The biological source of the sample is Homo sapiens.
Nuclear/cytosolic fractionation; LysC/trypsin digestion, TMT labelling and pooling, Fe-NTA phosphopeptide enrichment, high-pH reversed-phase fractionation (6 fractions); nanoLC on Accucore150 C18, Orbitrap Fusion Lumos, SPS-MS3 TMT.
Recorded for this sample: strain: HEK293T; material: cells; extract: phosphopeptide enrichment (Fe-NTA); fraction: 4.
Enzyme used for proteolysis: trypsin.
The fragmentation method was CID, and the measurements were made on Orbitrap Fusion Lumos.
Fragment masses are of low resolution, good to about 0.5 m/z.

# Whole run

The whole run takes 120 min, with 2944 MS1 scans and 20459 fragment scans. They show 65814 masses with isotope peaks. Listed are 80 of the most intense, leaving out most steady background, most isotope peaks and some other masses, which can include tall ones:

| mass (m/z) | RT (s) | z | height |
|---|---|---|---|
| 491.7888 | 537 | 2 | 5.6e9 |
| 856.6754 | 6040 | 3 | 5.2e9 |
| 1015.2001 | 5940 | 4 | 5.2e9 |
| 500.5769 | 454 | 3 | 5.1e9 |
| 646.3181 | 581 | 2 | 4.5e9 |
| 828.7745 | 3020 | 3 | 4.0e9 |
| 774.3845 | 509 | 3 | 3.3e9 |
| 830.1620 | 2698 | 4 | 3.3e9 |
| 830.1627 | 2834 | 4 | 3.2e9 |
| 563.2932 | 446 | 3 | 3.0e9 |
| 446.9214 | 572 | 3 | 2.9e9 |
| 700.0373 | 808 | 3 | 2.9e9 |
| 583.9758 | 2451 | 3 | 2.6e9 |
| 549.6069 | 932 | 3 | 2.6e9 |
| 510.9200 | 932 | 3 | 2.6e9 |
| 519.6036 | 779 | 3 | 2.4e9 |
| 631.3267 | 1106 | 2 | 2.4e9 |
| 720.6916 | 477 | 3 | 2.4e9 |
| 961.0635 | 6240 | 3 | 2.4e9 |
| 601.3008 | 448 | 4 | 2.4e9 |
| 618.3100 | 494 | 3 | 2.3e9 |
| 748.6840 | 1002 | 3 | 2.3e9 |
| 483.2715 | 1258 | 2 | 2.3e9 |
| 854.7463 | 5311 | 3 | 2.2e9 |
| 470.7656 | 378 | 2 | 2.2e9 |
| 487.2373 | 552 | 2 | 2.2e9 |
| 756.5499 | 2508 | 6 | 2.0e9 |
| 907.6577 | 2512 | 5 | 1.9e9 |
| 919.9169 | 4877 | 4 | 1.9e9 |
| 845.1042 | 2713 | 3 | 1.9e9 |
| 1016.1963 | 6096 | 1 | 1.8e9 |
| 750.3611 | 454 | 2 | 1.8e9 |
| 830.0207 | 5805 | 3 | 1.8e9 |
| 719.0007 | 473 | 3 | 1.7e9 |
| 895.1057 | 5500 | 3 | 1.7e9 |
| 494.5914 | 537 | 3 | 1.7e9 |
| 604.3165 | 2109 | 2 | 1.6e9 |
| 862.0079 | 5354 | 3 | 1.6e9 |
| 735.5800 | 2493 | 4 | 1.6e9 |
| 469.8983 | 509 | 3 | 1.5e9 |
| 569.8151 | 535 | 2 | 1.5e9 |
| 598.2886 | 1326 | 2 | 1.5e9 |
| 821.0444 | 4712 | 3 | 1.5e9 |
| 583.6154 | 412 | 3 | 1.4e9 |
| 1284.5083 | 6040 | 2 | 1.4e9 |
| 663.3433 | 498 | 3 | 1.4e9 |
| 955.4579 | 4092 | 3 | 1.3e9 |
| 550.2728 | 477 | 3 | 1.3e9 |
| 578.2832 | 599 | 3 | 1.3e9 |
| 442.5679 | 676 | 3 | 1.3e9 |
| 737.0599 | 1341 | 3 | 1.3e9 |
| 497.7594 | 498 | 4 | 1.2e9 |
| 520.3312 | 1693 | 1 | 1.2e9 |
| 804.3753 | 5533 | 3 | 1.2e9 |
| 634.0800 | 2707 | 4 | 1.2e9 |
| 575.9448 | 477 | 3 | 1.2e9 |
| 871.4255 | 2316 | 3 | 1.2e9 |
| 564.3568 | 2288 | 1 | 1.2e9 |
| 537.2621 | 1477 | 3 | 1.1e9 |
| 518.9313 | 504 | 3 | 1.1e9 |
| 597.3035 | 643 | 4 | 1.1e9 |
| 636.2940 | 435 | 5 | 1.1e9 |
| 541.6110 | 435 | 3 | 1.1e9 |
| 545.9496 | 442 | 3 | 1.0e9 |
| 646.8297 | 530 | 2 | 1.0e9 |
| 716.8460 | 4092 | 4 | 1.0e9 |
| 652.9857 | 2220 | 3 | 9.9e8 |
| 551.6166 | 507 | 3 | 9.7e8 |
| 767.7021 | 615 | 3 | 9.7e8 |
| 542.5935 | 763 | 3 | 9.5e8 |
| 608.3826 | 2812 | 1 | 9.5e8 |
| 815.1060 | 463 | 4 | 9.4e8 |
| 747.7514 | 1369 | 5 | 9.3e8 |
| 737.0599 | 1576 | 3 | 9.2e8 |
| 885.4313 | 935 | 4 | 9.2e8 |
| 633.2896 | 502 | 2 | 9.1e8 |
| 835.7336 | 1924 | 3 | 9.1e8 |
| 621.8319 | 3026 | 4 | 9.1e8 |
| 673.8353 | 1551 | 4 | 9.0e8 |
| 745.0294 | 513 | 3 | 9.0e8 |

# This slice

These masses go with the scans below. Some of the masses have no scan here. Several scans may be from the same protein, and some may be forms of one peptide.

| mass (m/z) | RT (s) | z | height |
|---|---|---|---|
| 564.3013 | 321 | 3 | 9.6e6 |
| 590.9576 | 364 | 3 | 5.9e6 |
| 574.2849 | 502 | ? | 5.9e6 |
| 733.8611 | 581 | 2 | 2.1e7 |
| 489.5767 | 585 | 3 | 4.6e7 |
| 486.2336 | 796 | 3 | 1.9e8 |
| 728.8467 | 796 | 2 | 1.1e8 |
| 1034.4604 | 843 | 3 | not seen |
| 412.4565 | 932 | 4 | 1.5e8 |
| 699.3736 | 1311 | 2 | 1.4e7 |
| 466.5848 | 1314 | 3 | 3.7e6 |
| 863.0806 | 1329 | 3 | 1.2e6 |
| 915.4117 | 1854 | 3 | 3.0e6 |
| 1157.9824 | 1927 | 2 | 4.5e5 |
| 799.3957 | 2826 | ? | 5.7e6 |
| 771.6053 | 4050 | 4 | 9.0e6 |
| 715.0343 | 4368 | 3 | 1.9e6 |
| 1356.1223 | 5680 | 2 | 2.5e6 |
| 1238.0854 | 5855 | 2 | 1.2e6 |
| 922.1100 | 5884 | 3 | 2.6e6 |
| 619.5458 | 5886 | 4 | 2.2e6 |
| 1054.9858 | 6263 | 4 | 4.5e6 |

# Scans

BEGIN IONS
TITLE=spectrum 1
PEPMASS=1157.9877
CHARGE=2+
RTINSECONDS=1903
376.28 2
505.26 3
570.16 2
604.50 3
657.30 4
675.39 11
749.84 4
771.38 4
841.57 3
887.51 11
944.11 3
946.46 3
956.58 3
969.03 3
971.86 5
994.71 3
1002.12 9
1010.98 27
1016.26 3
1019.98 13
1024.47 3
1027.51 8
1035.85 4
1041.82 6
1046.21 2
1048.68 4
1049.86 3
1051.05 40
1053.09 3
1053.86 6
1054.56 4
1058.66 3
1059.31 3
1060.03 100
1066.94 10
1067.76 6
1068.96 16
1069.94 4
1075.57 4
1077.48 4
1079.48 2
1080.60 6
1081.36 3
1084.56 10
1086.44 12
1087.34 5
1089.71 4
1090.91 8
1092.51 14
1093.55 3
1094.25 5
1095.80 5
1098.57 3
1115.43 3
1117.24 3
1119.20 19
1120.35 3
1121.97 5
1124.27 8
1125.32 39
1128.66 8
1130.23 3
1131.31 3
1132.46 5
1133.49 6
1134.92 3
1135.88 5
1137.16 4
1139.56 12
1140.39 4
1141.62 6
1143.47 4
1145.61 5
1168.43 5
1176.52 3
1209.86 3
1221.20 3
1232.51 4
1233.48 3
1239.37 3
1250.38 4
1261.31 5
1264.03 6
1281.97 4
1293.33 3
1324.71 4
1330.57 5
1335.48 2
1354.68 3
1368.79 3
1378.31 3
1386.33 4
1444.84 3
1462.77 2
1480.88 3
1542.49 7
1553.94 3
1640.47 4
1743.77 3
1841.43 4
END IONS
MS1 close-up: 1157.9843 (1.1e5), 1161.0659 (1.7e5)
Matched peaks: none
Best hit: not identified

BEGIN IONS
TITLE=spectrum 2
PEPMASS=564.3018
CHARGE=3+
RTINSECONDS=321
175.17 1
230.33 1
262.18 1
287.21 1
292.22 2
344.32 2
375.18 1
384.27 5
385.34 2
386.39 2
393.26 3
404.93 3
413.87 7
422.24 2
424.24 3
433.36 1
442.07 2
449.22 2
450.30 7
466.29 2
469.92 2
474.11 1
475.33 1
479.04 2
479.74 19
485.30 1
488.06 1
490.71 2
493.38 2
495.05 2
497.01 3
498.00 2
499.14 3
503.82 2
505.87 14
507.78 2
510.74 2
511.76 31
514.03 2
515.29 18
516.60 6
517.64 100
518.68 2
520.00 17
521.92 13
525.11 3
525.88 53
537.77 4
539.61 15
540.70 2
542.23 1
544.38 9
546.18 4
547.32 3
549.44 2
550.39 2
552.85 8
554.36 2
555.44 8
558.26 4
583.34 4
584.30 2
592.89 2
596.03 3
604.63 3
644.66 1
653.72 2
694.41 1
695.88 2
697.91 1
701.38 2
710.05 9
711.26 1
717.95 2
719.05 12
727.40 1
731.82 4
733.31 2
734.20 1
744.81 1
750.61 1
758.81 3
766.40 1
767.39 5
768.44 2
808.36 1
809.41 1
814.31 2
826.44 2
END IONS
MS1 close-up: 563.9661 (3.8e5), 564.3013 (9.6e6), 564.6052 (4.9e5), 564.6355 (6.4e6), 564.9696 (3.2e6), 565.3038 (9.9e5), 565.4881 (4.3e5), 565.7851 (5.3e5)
Matched peaks: 505.87 -> y9++ | 710.05 -> b11-H3PO4++ | 413.87 -> y7++ | 384.27 -> b5-H3PO4++ | 767.39 -> b5-H3PO4 | 583.34 -> b3-H3PO4 | 768.44 -> b5-H3PO4 isotope | 292.22 -> b3-H3PO4++ | 584.30 -> b3-H3PO4 isotope
Best hit: (+229.16)-RQS(+79.97)PSPSTRPIR
Est. probability: 0.65
Other possibilities: (+229.16)-RQSPS(+79.97)PSTRPIR (0.25)
Positional isomers that this scan does not fully resolve.
Source protein: Serine/arginine repetitive matrix protein 1 (SRRM1, Q8IYB3)

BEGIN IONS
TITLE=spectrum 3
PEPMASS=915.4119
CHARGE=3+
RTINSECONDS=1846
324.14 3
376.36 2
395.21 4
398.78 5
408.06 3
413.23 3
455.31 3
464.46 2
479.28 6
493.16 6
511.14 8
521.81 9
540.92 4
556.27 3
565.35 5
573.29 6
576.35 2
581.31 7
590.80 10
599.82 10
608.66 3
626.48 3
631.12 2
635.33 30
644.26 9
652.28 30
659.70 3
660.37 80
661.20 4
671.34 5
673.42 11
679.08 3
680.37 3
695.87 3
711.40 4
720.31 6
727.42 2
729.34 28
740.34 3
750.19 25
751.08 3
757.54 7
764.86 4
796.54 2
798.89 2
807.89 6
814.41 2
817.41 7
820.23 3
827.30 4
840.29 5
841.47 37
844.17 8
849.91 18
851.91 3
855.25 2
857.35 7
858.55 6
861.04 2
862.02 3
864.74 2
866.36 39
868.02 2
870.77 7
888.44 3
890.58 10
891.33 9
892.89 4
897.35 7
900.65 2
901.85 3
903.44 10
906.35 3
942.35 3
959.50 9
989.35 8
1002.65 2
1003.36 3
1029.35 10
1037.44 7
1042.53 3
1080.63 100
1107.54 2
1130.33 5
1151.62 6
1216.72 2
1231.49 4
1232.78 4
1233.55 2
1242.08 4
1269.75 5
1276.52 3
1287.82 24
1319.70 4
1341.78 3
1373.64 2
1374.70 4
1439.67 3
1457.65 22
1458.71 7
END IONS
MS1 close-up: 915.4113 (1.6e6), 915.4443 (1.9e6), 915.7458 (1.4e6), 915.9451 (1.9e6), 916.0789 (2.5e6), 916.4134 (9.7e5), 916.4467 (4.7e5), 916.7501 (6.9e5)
Matched peaks: 635.33 -> b11-H2O++ | 729.34 -> y13++ or y7-H3PO4 | 1287.82 -> b11 | 1457.65 -> y13 | 599.82 -> b10-H2O++ | 1029.35 -> y9 | 959.50 -> b17++ | 644.26 -> b11++ | 521.81 -> b8++ | 1458.71 -> y13 isotope | 1037.44 -> b19-H3PO4++ | 573.29 -> y5 | 827.30 -> y7 | 1242.08 -> b22++ | 1231.49 -> y11 | 764.86 -> y14++ | 942.35 -> y8 | 740.34 -> y6 | 1042.53 -> b8 | 851.91 -> y16++ | 727.42 -> b5 | 1216.72 -> b10 | 814.41 -> b6
Best hit: (+229.16)-HTGMASIDSSAPETTSDSS(+79.97)PTLSR
Est. probability: 0.90
Other possibilities: (+229.16)-HTGMASIDSSAPETTSDS(+79.97)SPTLSR (0.05)
Positional isomers that this scan does not fully resolve.
Source protein: Zinc finger SWIM domain-containing protein 8 (ZSWIM8, A7E2V4)

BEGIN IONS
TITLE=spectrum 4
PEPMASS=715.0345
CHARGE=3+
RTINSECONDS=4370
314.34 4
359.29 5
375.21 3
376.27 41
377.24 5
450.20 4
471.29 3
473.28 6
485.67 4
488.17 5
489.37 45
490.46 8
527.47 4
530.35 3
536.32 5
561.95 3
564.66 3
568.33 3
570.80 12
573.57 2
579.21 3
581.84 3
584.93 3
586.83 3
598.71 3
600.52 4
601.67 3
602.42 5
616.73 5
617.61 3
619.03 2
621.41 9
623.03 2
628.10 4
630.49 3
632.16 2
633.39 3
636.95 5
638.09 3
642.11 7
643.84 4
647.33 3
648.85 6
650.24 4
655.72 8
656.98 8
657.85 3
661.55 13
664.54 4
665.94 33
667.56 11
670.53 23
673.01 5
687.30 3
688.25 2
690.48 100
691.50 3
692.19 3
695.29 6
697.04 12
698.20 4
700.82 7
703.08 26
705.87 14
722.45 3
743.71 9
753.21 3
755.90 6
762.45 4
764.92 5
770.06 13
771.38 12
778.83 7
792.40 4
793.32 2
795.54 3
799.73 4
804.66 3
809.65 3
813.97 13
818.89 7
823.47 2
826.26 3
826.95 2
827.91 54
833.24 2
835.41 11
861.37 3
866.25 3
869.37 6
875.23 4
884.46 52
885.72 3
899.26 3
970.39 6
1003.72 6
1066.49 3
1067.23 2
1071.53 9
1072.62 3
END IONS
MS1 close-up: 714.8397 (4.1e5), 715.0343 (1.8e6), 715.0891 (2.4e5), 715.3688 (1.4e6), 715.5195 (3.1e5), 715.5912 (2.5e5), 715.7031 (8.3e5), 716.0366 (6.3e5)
Matched peaks: 827.91 -> b13++ | 884.46 -> b14++ | 489.37 -> y2 | 376.27 -> y1 | 670.53 -> b10++ | 661.55 -> b10-H2O++ | 771.38 -> b12++ | 570.80 -> b9-H3PO4++ | 835.41 -> b14-H3PO4++ or y13-H2O++ | 621.41 -> b10-H3PO4++ | 1071.53 -> b8 | 490.46 -> y2 isotope | 377.24 -> y1 isotope | 602.42 -> y3
Best hit: (+229.16)-EPSVQEATS(+79.97)TSDILK(+229.16)
Est. probability: 0.80
Other possibilities: (+229.16)-EPSVQEATST(+79.97)SDILK(+229.16) (0.10); (+229.16)-EPSVQEAT(+79.97)STSDILK(+229.16) (0.05)
Positional isomers that this scan does not fully resolve.
Source protein: Serine/arginine repetitive matrix protein 1 (SRRM1, Q8IYB3)

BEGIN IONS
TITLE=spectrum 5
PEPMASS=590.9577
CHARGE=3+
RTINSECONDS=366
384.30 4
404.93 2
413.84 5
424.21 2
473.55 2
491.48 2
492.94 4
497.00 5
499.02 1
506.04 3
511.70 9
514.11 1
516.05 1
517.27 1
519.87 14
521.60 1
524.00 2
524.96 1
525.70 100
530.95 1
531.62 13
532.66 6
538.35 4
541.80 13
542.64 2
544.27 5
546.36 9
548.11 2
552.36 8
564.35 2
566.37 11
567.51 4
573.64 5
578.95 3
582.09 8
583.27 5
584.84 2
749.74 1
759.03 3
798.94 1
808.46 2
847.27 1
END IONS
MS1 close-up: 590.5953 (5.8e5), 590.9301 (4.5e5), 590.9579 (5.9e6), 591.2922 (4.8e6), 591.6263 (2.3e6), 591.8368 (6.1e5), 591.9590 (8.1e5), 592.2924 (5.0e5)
Matched peaks: 413.84 -> y7++ | 424.21 -> b5-H3PO4++
Best hit: (+229.16)-RQS(+79.97)PS(+79.97)PSTRPIR
Est. probability: 0.95
Source protein: Serine/arginine repetitive matrix protein 1 (SRRM1, Q8IYB3)

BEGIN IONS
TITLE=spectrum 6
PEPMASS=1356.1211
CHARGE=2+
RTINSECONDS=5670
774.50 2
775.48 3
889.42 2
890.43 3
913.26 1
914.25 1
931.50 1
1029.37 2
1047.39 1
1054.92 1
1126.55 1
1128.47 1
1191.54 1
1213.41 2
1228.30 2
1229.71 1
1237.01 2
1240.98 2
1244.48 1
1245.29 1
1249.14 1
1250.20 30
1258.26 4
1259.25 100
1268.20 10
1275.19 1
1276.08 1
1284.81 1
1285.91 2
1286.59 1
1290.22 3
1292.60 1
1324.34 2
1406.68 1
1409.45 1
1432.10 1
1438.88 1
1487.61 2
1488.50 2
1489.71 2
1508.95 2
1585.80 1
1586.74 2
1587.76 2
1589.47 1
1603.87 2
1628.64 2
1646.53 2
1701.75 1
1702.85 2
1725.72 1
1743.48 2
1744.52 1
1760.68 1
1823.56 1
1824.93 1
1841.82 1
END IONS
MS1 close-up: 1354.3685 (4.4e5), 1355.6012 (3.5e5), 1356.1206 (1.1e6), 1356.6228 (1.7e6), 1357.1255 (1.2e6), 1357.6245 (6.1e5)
Matched peaks: 774.50 -> y5 | 889.42 -> y6
Best hit: (+229.16)-RGTGQS(+79.97)DDS(+79.97)DIWDDTALIK(+229.16)
Est. probability: 0.50
Other possibilities: (+229.16)-RGT(+79.97)GQSDDS(+79.97)DIWDDTALIK(+229.16) (0.20); (+229.16)-RGTGQS(+79.97)DDSDIWDDT(+79.97)ALIK(+229.16) (0.10); (+229.16)-RGT(+79.97)GQSDDSDIWDDT(+79.97)ALIK(+229.16) (0.05)
Positional isomers that this scan does not fully resolve.
Source protein: Survival motor neuron protein (SMN1, Q16637)

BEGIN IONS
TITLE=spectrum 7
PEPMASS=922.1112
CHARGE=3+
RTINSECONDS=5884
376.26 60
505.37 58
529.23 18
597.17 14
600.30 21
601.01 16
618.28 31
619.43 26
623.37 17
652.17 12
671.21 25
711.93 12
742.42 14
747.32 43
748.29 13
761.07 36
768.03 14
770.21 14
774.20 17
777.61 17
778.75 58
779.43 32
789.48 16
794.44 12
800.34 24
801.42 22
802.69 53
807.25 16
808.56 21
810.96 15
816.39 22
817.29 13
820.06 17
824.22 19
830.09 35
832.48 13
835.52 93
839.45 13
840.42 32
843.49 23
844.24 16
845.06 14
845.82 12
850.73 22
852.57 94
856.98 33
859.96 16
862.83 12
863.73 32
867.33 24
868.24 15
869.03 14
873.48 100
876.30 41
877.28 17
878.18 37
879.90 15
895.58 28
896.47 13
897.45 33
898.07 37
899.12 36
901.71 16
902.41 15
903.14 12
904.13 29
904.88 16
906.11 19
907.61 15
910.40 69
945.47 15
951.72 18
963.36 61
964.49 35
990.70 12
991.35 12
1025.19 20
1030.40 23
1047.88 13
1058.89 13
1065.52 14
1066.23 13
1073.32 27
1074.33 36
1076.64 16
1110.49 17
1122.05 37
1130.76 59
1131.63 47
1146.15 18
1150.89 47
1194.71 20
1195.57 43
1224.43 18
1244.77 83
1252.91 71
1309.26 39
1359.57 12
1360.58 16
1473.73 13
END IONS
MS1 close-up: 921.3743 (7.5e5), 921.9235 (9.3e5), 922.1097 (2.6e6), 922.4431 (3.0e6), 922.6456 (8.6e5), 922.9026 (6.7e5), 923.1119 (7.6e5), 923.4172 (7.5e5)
Matched peaks: 852.57 -> b14-H3PO4++ | 1244.77 -> b10 | 963.36 -> y6 | 376.26 -> y1 | 1130.76 -> b18++ | 505.37 -> y2 | 747.32 -> y4 | 876.30 -> y5 | 761.07 -> y10++ | 1074.33 -> b17++ | 964.49 -> y6 isotope | 897.45 -> b7-H2O | 618.28 -> y3 | 800.34 -> b6 | 1030.40 -> b8 | 600.30 -> b4 | 1025.19 -> b17-H3PO4++ | 1146.15 -> b19-H3PO4++ | 529.23 -> b3 | 877.28 -> y5 isotope | 1110.49 -> y7 | 901.71 -> b14++ | 748.29 -> y4 isotope | 1473.73 -> b12 | 1359.57 -> b11
Best hit: (+229.16)-VSIAAEDDTLDNT(+79.97)FSEELEK(+229.16)
Est. probability: 0.98
Source protein: Centrosome-associated protein 350 (CEP350, Q5VT06)

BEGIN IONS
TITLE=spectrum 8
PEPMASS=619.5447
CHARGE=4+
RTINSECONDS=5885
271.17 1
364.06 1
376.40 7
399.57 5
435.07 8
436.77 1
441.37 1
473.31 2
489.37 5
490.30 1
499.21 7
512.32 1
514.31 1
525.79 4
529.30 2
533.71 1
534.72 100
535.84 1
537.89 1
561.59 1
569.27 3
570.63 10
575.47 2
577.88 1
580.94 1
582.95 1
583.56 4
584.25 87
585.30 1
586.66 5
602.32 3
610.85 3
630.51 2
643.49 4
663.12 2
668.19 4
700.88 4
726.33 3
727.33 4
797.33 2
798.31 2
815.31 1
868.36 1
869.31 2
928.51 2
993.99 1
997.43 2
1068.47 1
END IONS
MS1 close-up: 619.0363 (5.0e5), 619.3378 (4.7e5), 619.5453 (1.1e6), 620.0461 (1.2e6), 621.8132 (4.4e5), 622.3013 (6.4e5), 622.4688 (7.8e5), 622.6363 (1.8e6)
Matched peaks: 584.25 -> y3-H2O | 376.40 -> y1 | 489.37 -> y2 | 727.33 -> b11-H2O++ | 602.32 -> y3 | 928.51 -> b15-H2O++ | 490.30 -> y2 isotope | 585.30 -> y3-H2O isotope
Best hit: (+229.16)-GTGQS(+79.97)DDSDIWDDTALIK(+229.16)
Est. probability: 0.40
Other possibilities: (+229.16)-GT(+79.97)GQSDDSDIWDDTALIK(+229.16) (0.15); (+229.16)-GTGQSDDS(+79.97)DIWDDTALIK(+229.16) (0.05)
Positional isomers that this scan does not fully resolve.
Source protein: Survival motor neuron protein (SMN1, Q16637), if the peptide is right

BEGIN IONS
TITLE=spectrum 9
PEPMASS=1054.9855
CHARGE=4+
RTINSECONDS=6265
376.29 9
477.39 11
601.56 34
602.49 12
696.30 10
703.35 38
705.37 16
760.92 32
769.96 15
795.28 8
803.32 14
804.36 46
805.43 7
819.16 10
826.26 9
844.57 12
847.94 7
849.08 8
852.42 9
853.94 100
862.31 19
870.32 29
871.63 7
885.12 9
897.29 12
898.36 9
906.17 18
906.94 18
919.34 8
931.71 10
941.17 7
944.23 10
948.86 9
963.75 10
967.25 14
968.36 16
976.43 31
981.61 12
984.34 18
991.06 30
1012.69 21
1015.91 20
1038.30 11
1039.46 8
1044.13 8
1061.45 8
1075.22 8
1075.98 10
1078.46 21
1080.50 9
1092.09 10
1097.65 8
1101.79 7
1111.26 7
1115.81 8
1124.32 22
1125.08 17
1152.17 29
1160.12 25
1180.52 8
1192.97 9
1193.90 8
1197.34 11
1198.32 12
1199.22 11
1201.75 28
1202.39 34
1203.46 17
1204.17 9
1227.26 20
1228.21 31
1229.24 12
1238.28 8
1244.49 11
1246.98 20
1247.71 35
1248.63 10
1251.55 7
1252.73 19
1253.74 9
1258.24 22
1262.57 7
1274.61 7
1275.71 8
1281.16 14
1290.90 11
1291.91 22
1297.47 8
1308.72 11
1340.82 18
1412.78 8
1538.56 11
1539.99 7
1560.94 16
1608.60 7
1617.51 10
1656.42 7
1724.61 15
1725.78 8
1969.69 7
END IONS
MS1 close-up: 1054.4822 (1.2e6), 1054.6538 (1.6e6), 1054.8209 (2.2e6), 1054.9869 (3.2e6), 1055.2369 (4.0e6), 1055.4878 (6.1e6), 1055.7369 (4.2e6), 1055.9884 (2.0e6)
Matched peaks: 703.35 -> y4 | 1202.39 -> b21-H2O++ | 976.43 -> b17-H2O++ | 991.06 -> b7 | 870.32 -> y5 | 1160.12 -> y18++ | 1246.98 -> y20++ | 862.31 -> b6 | 984.34 -> y6 | 1560.94 -> b27++ | 1724.61 -> b14 | 1198.32 -> y20-H3PO4++ | 981.61 -> y15-H3PO4++ | 477.39 -> y2 | 1538.56 -> b12 | 1617.51 -> b28++ | 376.29 -> y1 | 1080.50 -> y7-NH3 | 852.42 -> y5-H2O | 1275.71 -> b22++ | 1097.65 -> y7 | 1725.78 -> b14 isotope | 1111.26 -> y18-H3PO4++ | 1969.69 -> b17
Best hit: (+229.16)-EEGEGMETTDTESVSSASTYTQSLEQLLNS(+79.97)PETK(+229.16)
Est. probability: 0.99
Source protein: GRIP and coiled-coil domain-containing protein 2 (GCC2, Q8IWJ2)

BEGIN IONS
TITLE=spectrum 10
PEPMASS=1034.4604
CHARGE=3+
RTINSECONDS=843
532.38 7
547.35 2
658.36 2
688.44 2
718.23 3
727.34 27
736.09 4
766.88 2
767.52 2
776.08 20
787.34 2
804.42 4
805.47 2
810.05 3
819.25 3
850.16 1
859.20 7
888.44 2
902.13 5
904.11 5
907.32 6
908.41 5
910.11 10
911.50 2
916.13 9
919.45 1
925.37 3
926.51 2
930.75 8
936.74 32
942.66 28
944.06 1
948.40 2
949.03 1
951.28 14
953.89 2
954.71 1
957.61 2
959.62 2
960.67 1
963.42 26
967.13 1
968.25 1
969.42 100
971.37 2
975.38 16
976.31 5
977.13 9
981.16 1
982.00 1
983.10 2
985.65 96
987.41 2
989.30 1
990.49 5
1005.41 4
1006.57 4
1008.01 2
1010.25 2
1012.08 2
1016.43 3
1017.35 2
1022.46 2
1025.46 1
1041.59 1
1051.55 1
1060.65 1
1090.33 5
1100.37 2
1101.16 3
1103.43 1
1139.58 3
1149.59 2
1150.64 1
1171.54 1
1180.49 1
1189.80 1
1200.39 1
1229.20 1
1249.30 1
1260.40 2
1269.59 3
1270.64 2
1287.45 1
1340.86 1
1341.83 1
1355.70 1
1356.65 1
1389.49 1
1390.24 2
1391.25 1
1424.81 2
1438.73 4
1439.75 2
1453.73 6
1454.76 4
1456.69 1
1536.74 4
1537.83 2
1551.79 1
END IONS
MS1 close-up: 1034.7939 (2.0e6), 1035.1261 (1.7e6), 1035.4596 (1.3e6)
Matched peaks: 942.66 -> b12-H2O++ or y15-H3PO4++ | 776.08 -> y12++ or b10-H3PO4++ | 951.28 -> b12++ | 804.42 -> y6 | 1149.59 -> b15++ | 959.62 -> b13-H3PO4++ | 805.47 -> y6 isotope
Best hit: (+229.16)-AK(+229.16)S(+79.97)PTPS(+79.97)PS(+79.97)PPRNS(+79.97)DQEGGGK(+229.16)
Est. probability: 0.60
Other possibilities: (+229.16)-AK(+229.16)S(+79.97)PT(+79.97)PS(+79.97)PS(+79.97)PPRNSDQEGGGK(+229.16) (0.20); (+229.16)-AK(+229.16)S(+79.97)PT(+79.97)PSPS(+79.97)PPRNS(+79.97)DQEGGGK(+229.16) (0.10); (+229.16)-AK(+229.16)SPT(+79.97)PS(+79.97)PS(+79.97)PPRNS(+79.97)DQEGGGK(+229.16) (0.05)
Positional isomers that this scan does not fully resolve.
Source protein: Serine/arginine repetitive matrix protein 1 (SRRM1, Q8IYB3)

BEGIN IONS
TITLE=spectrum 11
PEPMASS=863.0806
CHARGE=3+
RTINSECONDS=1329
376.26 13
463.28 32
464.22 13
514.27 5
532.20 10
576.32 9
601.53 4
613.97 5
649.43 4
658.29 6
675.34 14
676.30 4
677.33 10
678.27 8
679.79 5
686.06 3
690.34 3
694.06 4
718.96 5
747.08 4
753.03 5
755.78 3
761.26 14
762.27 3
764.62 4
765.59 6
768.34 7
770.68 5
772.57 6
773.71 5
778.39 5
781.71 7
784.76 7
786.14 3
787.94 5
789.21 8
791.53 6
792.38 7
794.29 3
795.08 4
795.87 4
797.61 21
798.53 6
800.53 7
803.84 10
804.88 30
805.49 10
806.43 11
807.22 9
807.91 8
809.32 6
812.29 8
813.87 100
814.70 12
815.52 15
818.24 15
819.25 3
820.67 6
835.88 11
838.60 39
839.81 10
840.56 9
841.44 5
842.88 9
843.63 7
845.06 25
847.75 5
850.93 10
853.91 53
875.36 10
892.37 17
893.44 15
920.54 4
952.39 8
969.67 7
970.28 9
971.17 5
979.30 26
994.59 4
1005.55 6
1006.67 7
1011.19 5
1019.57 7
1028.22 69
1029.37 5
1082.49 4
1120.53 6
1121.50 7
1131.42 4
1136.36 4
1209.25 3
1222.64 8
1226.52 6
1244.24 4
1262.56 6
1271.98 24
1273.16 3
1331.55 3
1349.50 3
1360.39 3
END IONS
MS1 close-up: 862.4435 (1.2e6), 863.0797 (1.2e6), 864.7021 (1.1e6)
Matched peaks: none
Best hit: no reliable match

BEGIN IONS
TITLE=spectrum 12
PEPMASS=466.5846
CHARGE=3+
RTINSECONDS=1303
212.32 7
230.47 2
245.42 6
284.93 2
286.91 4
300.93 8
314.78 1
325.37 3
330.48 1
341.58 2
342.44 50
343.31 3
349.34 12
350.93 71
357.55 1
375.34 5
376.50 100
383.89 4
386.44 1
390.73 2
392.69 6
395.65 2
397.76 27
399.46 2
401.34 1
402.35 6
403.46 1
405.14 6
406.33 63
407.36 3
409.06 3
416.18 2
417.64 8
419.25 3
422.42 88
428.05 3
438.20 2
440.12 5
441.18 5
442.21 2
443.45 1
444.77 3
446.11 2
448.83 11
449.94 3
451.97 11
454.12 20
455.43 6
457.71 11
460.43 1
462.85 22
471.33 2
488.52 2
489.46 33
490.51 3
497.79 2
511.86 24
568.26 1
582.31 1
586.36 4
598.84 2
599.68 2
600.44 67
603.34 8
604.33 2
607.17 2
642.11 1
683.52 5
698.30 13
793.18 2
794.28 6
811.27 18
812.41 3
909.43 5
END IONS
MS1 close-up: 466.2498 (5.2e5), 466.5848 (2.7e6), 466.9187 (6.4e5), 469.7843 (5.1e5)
Matched peaks: 376.50 -> y1 | 350.93 -> y4++ | 600.44 -> b4-H3PO4 | 406.33 -> b6-H3PO4++ or y5-H2O++ | 489.46 -> y2 | 511.86 -> b7++ | 462.85 -> b7-H3PO4++ | 698.30 -> b4 | 349.34 -> b5-H3PO4++ | 603.34 -> y3 | 402.35 -> b2 | 909.43 -> b6 | 490.51 -> y2 isotope | 604.33 -> y3 isotope | 403.46 -> b2 isotope
Best hit: (+229.16)-TAS(+79.97)EPNLK(+229.16)
Est. probability: 0.90
Other possibilities: (+229.16)-T(+79.97)ASEPNLK(+229.16) (0.10)
Positional isomers that this scan does not fully resolve.
Source protein: Histone deacetylase 9 (HDAC9, Q9UKV0) (or a close relative)

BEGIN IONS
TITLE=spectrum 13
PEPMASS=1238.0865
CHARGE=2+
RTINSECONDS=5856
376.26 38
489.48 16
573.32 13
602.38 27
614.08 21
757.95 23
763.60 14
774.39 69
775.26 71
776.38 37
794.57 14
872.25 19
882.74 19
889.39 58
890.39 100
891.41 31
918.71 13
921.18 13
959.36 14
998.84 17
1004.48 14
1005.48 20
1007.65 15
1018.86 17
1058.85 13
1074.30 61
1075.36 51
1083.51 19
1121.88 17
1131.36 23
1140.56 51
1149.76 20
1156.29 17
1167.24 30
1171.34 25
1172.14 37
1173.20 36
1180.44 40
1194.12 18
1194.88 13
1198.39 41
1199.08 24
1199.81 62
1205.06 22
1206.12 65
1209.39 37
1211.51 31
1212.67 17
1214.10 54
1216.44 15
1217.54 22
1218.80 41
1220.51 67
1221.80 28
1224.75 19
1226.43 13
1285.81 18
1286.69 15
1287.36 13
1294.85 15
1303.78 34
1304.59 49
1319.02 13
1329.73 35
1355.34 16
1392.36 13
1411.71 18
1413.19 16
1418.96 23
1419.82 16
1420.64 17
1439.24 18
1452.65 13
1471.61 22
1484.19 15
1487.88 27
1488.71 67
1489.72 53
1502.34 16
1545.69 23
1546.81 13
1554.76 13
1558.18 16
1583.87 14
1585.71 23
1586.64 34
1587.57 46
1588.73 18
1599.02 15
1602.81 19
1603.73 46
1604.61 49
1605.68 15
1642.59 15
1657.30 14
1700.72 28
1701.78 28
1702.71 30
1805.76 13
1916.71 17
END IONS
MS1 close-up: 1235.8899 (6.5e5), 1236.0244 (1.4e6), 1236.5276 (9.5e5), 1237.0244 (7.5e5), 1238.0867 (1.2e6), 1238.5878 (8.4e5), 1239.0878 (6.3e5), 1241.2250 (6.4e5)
Matched peaks: 890.39 -> b7 | 775.26 -> b6 | 774.39 -> y5 | 1488.71 -> b12-H3PO4 | 1074.30 -> b9-H3PO4 | 889.39 -> y6 | 1489.72 -> b12-H3PO4 isotope | 1075.36 -> b9-H3PO4 isotope | 1604.61 -> b13-H3PO4 isotope | 1603.73 -> b13-H3PO4 | 376.26 -> y1 | 1172.14 -> b9 | 776.38 -> b6 isotope | 1303.78 -> y9 | 1586.64 -> b12 | 891.41 -> b7 isotope | 1701.78 -> y12 isotope | 1700.72 -> y12 | 602.38 -> y3 | 1487.88 -> y11-H3PO4 | 1585.71 -> y11 | 1471.61 -> b11 | 872.25 -> b7-H2O | 1602.81 -> y12-H3PO4 | 489.48 -> y2 | 1004.48 -> y7 | 959.36 -> b8-H3PO4 | 573.32 -> b4
Best hit: (+229.16)-GTGQSDDS(+79.97)DIWDDTALIK(+229.16)
Est. probability: 0.99
Source protein: Survival motor neuron protein (SMN1, Q16637)

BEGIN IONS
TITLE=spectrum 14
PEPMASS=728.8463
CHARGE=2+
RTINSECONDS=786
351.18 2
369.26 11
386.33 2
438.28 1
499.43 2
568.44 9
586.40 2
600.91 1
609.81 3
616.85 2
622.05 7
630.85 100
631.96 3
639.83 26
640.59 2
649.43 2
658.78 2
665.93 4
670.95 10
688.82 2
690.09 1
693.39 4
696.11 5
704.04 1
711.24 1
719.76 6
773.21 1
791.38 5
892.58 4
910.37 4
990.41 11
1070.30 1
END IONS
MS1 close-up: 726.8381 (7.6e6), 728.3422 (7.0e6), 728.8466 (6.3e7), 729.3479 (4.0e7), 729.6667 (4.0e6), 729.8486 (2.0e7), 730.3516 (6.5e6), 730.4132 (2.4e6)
Matched peaks: 990.41 -> b7-H3PO4 | 369.26 -> y3 | 568.44 -> b3-H3PO4 | 791.38 -> y7 | 693.39 -> y7-H3PO4 | 649.43 -> b3-NH3 | 351.18 -> y3-H2O | 499.43 -> b2 | 386.33 -> b1 | 438.28 -> y4-H3PO4
Best hit: (+229.16)-RLS(+79.97)PSAS(+79.97)PPR
Est. probability: 0.95
Source protein: Serine/arginine repetitive matrix protein 1 (SRRM1, Q8IYB3)

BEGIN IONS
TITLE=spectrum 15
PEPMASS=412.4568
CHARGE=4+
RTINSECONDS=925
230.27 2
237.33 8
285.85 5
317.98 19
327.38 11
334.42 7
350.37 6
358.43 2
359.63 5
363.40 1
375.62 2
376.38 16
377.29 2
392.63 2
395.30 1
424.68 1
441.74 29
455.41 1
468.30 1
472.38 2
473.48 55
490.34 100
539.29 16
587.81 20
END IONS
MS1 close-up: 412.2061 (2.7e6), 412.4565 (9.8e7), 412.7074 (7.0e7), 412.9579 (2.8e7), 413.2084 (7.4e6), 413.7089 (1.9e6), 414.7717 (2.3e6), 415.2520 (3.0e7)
Matched peaks: 490.34 -> b6-H3PO4++ | 473.48 -> y2 | 441.74 -> b5-H3PO4++ | 587.81 -> b7++ | 539.29 -> b6++ | 376.38 -> y1 | 237.33 -> y2++ | 334.42 -> y4++ | 285.85 -> y3++ | 377.29 -> y1 isotope
Best hit: (+229.16)-RYS(+79.97)PS(+79.97)PPPK(+229.16)
Est. probability: 0.75
Other possibilities: (+229.16)-RY(+79.97)SPS(+79.97)PPPK(+229.16) (0.10); (+229.16)-RY(+79.97)S(+79.97)PSPPPK(+229.16) (0.10)
Positional isomers that this scan does not fully resolve.
Source protein: Serine/arginine repetitive matrix protein 1 (SRRM1, Q8IYB3)

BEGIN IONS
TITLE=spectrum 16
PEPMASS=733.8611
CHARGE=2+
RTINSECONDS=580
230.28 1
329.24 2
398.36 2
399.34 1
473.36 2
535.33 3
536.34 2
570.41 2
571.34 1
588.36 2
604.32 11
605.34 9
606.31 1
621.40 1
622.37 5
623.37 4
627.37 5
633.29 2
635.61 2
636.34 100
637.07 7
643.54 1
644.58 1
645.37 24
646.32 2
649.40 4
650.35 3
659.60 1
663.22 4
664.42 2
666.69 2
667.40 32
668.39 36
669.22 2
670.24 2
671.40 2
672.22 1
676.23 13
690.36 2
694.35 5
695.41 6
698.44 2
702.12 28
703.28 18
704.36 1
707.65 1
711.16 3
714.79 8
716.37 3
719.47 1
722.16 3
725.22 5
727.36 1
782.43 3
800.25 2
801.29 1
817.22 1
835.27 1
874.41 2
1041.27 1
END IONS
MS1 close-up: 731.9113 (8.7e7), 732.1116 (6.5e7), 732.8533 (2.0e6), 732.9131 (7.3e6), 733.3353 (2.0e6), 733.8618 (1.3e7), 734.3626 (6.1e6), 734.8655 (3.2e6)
Matched peaks: 667.40 -> y4 | 702.12 -> b4-H3PO4 | 649.40 -> y4-H2O | 782.43 -> b4-H2O | 535.33 -> b3-H3PO4 | 800.25 -> b4 | 473.36 -> y2 | 633.29 -> b3 | 570.41 -> y3 | 398.36 -> b2-H3PO4 | 801.29 -> b4 isotope
Best hit: (+229.16)-VS(+79.97)HS(+79.97)PPPK(+229.16)
Est. probability: 0.99
Source protein: Serine/arginine repetitive matrix protein 1 (SRRM1, Q8IYB3)

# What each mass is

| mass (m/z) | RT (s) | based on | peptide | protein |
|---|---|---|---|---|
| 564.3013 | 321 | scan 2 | (+229.16)-RQS(+79.97)PSPSTRPIR (site uncertain) | SRRM1 |
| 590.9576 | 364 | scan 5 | (+229.16)-RQS(+79.97)PS(+79.97)PSTRPIR | SRRM1 |
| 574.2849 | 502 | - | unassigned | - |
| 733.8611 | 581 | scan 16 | (+229.16)-VS(+79.97)HS(+79.97)PPPK(+229.16) | SRRM1 |
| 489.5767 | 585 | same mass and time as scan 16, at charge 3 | (+229.16)-VS(+79.97)HS(+79.97)PPPK(+229.16) | SRRM1 |
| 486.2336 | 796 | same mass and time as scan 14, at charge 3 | (+229.16)-RLS(+79.97)PSAS(+79.97)PPR | SRRM1 |
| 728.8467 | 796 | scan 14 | (+229.16)-RLS(+79.97)PSAS(+79.97)PPR | SRRM1 |
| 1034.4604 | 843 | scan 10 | (+229.16)-AK(+229.16)S(+79.97)PTPS(+79.97)PS(+79.97)PPRNS(+79.97)DQEGGGK(+229.16) (site uncertain) | SRRM1 |
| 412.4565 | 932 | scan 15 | (+229.16)-RYS(+79.97)PS(+79.97)PPPK(+229.16) (site uncertain) | SRRM1 |
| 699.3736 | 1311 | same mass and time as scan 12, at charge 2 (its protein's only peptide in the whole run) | (+229.16)-TAS(+79.97)EPNLK(+229.16) (site uncertain) | HDAC9 (or a close relative) (rests on one peptide) |
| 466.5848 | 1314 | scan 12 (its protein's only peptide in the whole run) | (+229.16)-TAS(+79.97)EPNLK(+229.16) (site uncertain) | HDAC9 (or a close relative) (rests on one peptide) |
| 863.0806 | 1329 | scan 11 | unassigned | - |
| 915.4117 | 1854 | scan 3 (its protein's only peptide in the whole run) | (+229.16)-HTGMASIDSSAPETTSDSS(+79.97)PTLSR (site uncertain) | ZSWIM8 (rests on one peptide) |
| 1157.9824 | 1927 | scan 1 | unassigned | - |
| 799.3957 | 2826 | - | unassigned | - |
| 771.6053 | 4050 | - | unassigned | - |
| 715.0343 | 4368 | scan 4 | (+229.16)-EPSVQEATS(+79.97)TSDILK(+229.16) (site uncertain) | SRRM1 |
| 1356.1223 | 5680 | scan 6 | (+229.16)-RGTGQS(+79.97)DDS(+79.97)DIWDDTALIK(+229.16) (site uncertain) | SMN1 |
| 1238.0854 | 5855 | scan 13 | (+229.16)-GTGQSDDS(+79.97)DIWDDTALIK(+229.16) | SMN1 |
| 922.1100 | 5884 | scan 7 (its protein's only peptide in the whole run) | (+229.16)-VSIAAEDDTLDNT(+79.97)FSEELEK(+229.16) | CEP350 (rests on one peptide) |
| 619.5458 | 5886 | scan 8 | (+229.16)-GTGQS(+79.97)DDSDIWDDTALIK(+229.16) (only a guess) | SMN1, if the peptide is right |
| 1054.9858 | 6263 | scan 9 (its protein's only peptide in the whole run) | (+229.16)-EEGEGMETTDTESVSSASTYTQSLEQLLNS(+79.97)PETK(+229.16) | GCC2 (rests on one peptide) |

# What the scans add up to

- Scans 2, 4, 5, 10, 14, 15 and 16: 6 peptides of Serine/arginine repetitive matrix protein 1 (SRRM1, Q8IYB3). These scans cover residues 232-246, 387-396, 603-611, 635-642, 711-722 and 789-809 of its 904 residues.
- Scans 6 and 13: 2 peptides of Survival motor neuron protein (SMN1, Q16637). These scans cover residues 23-41 of its 294 residues. Scan 8 may belong here too.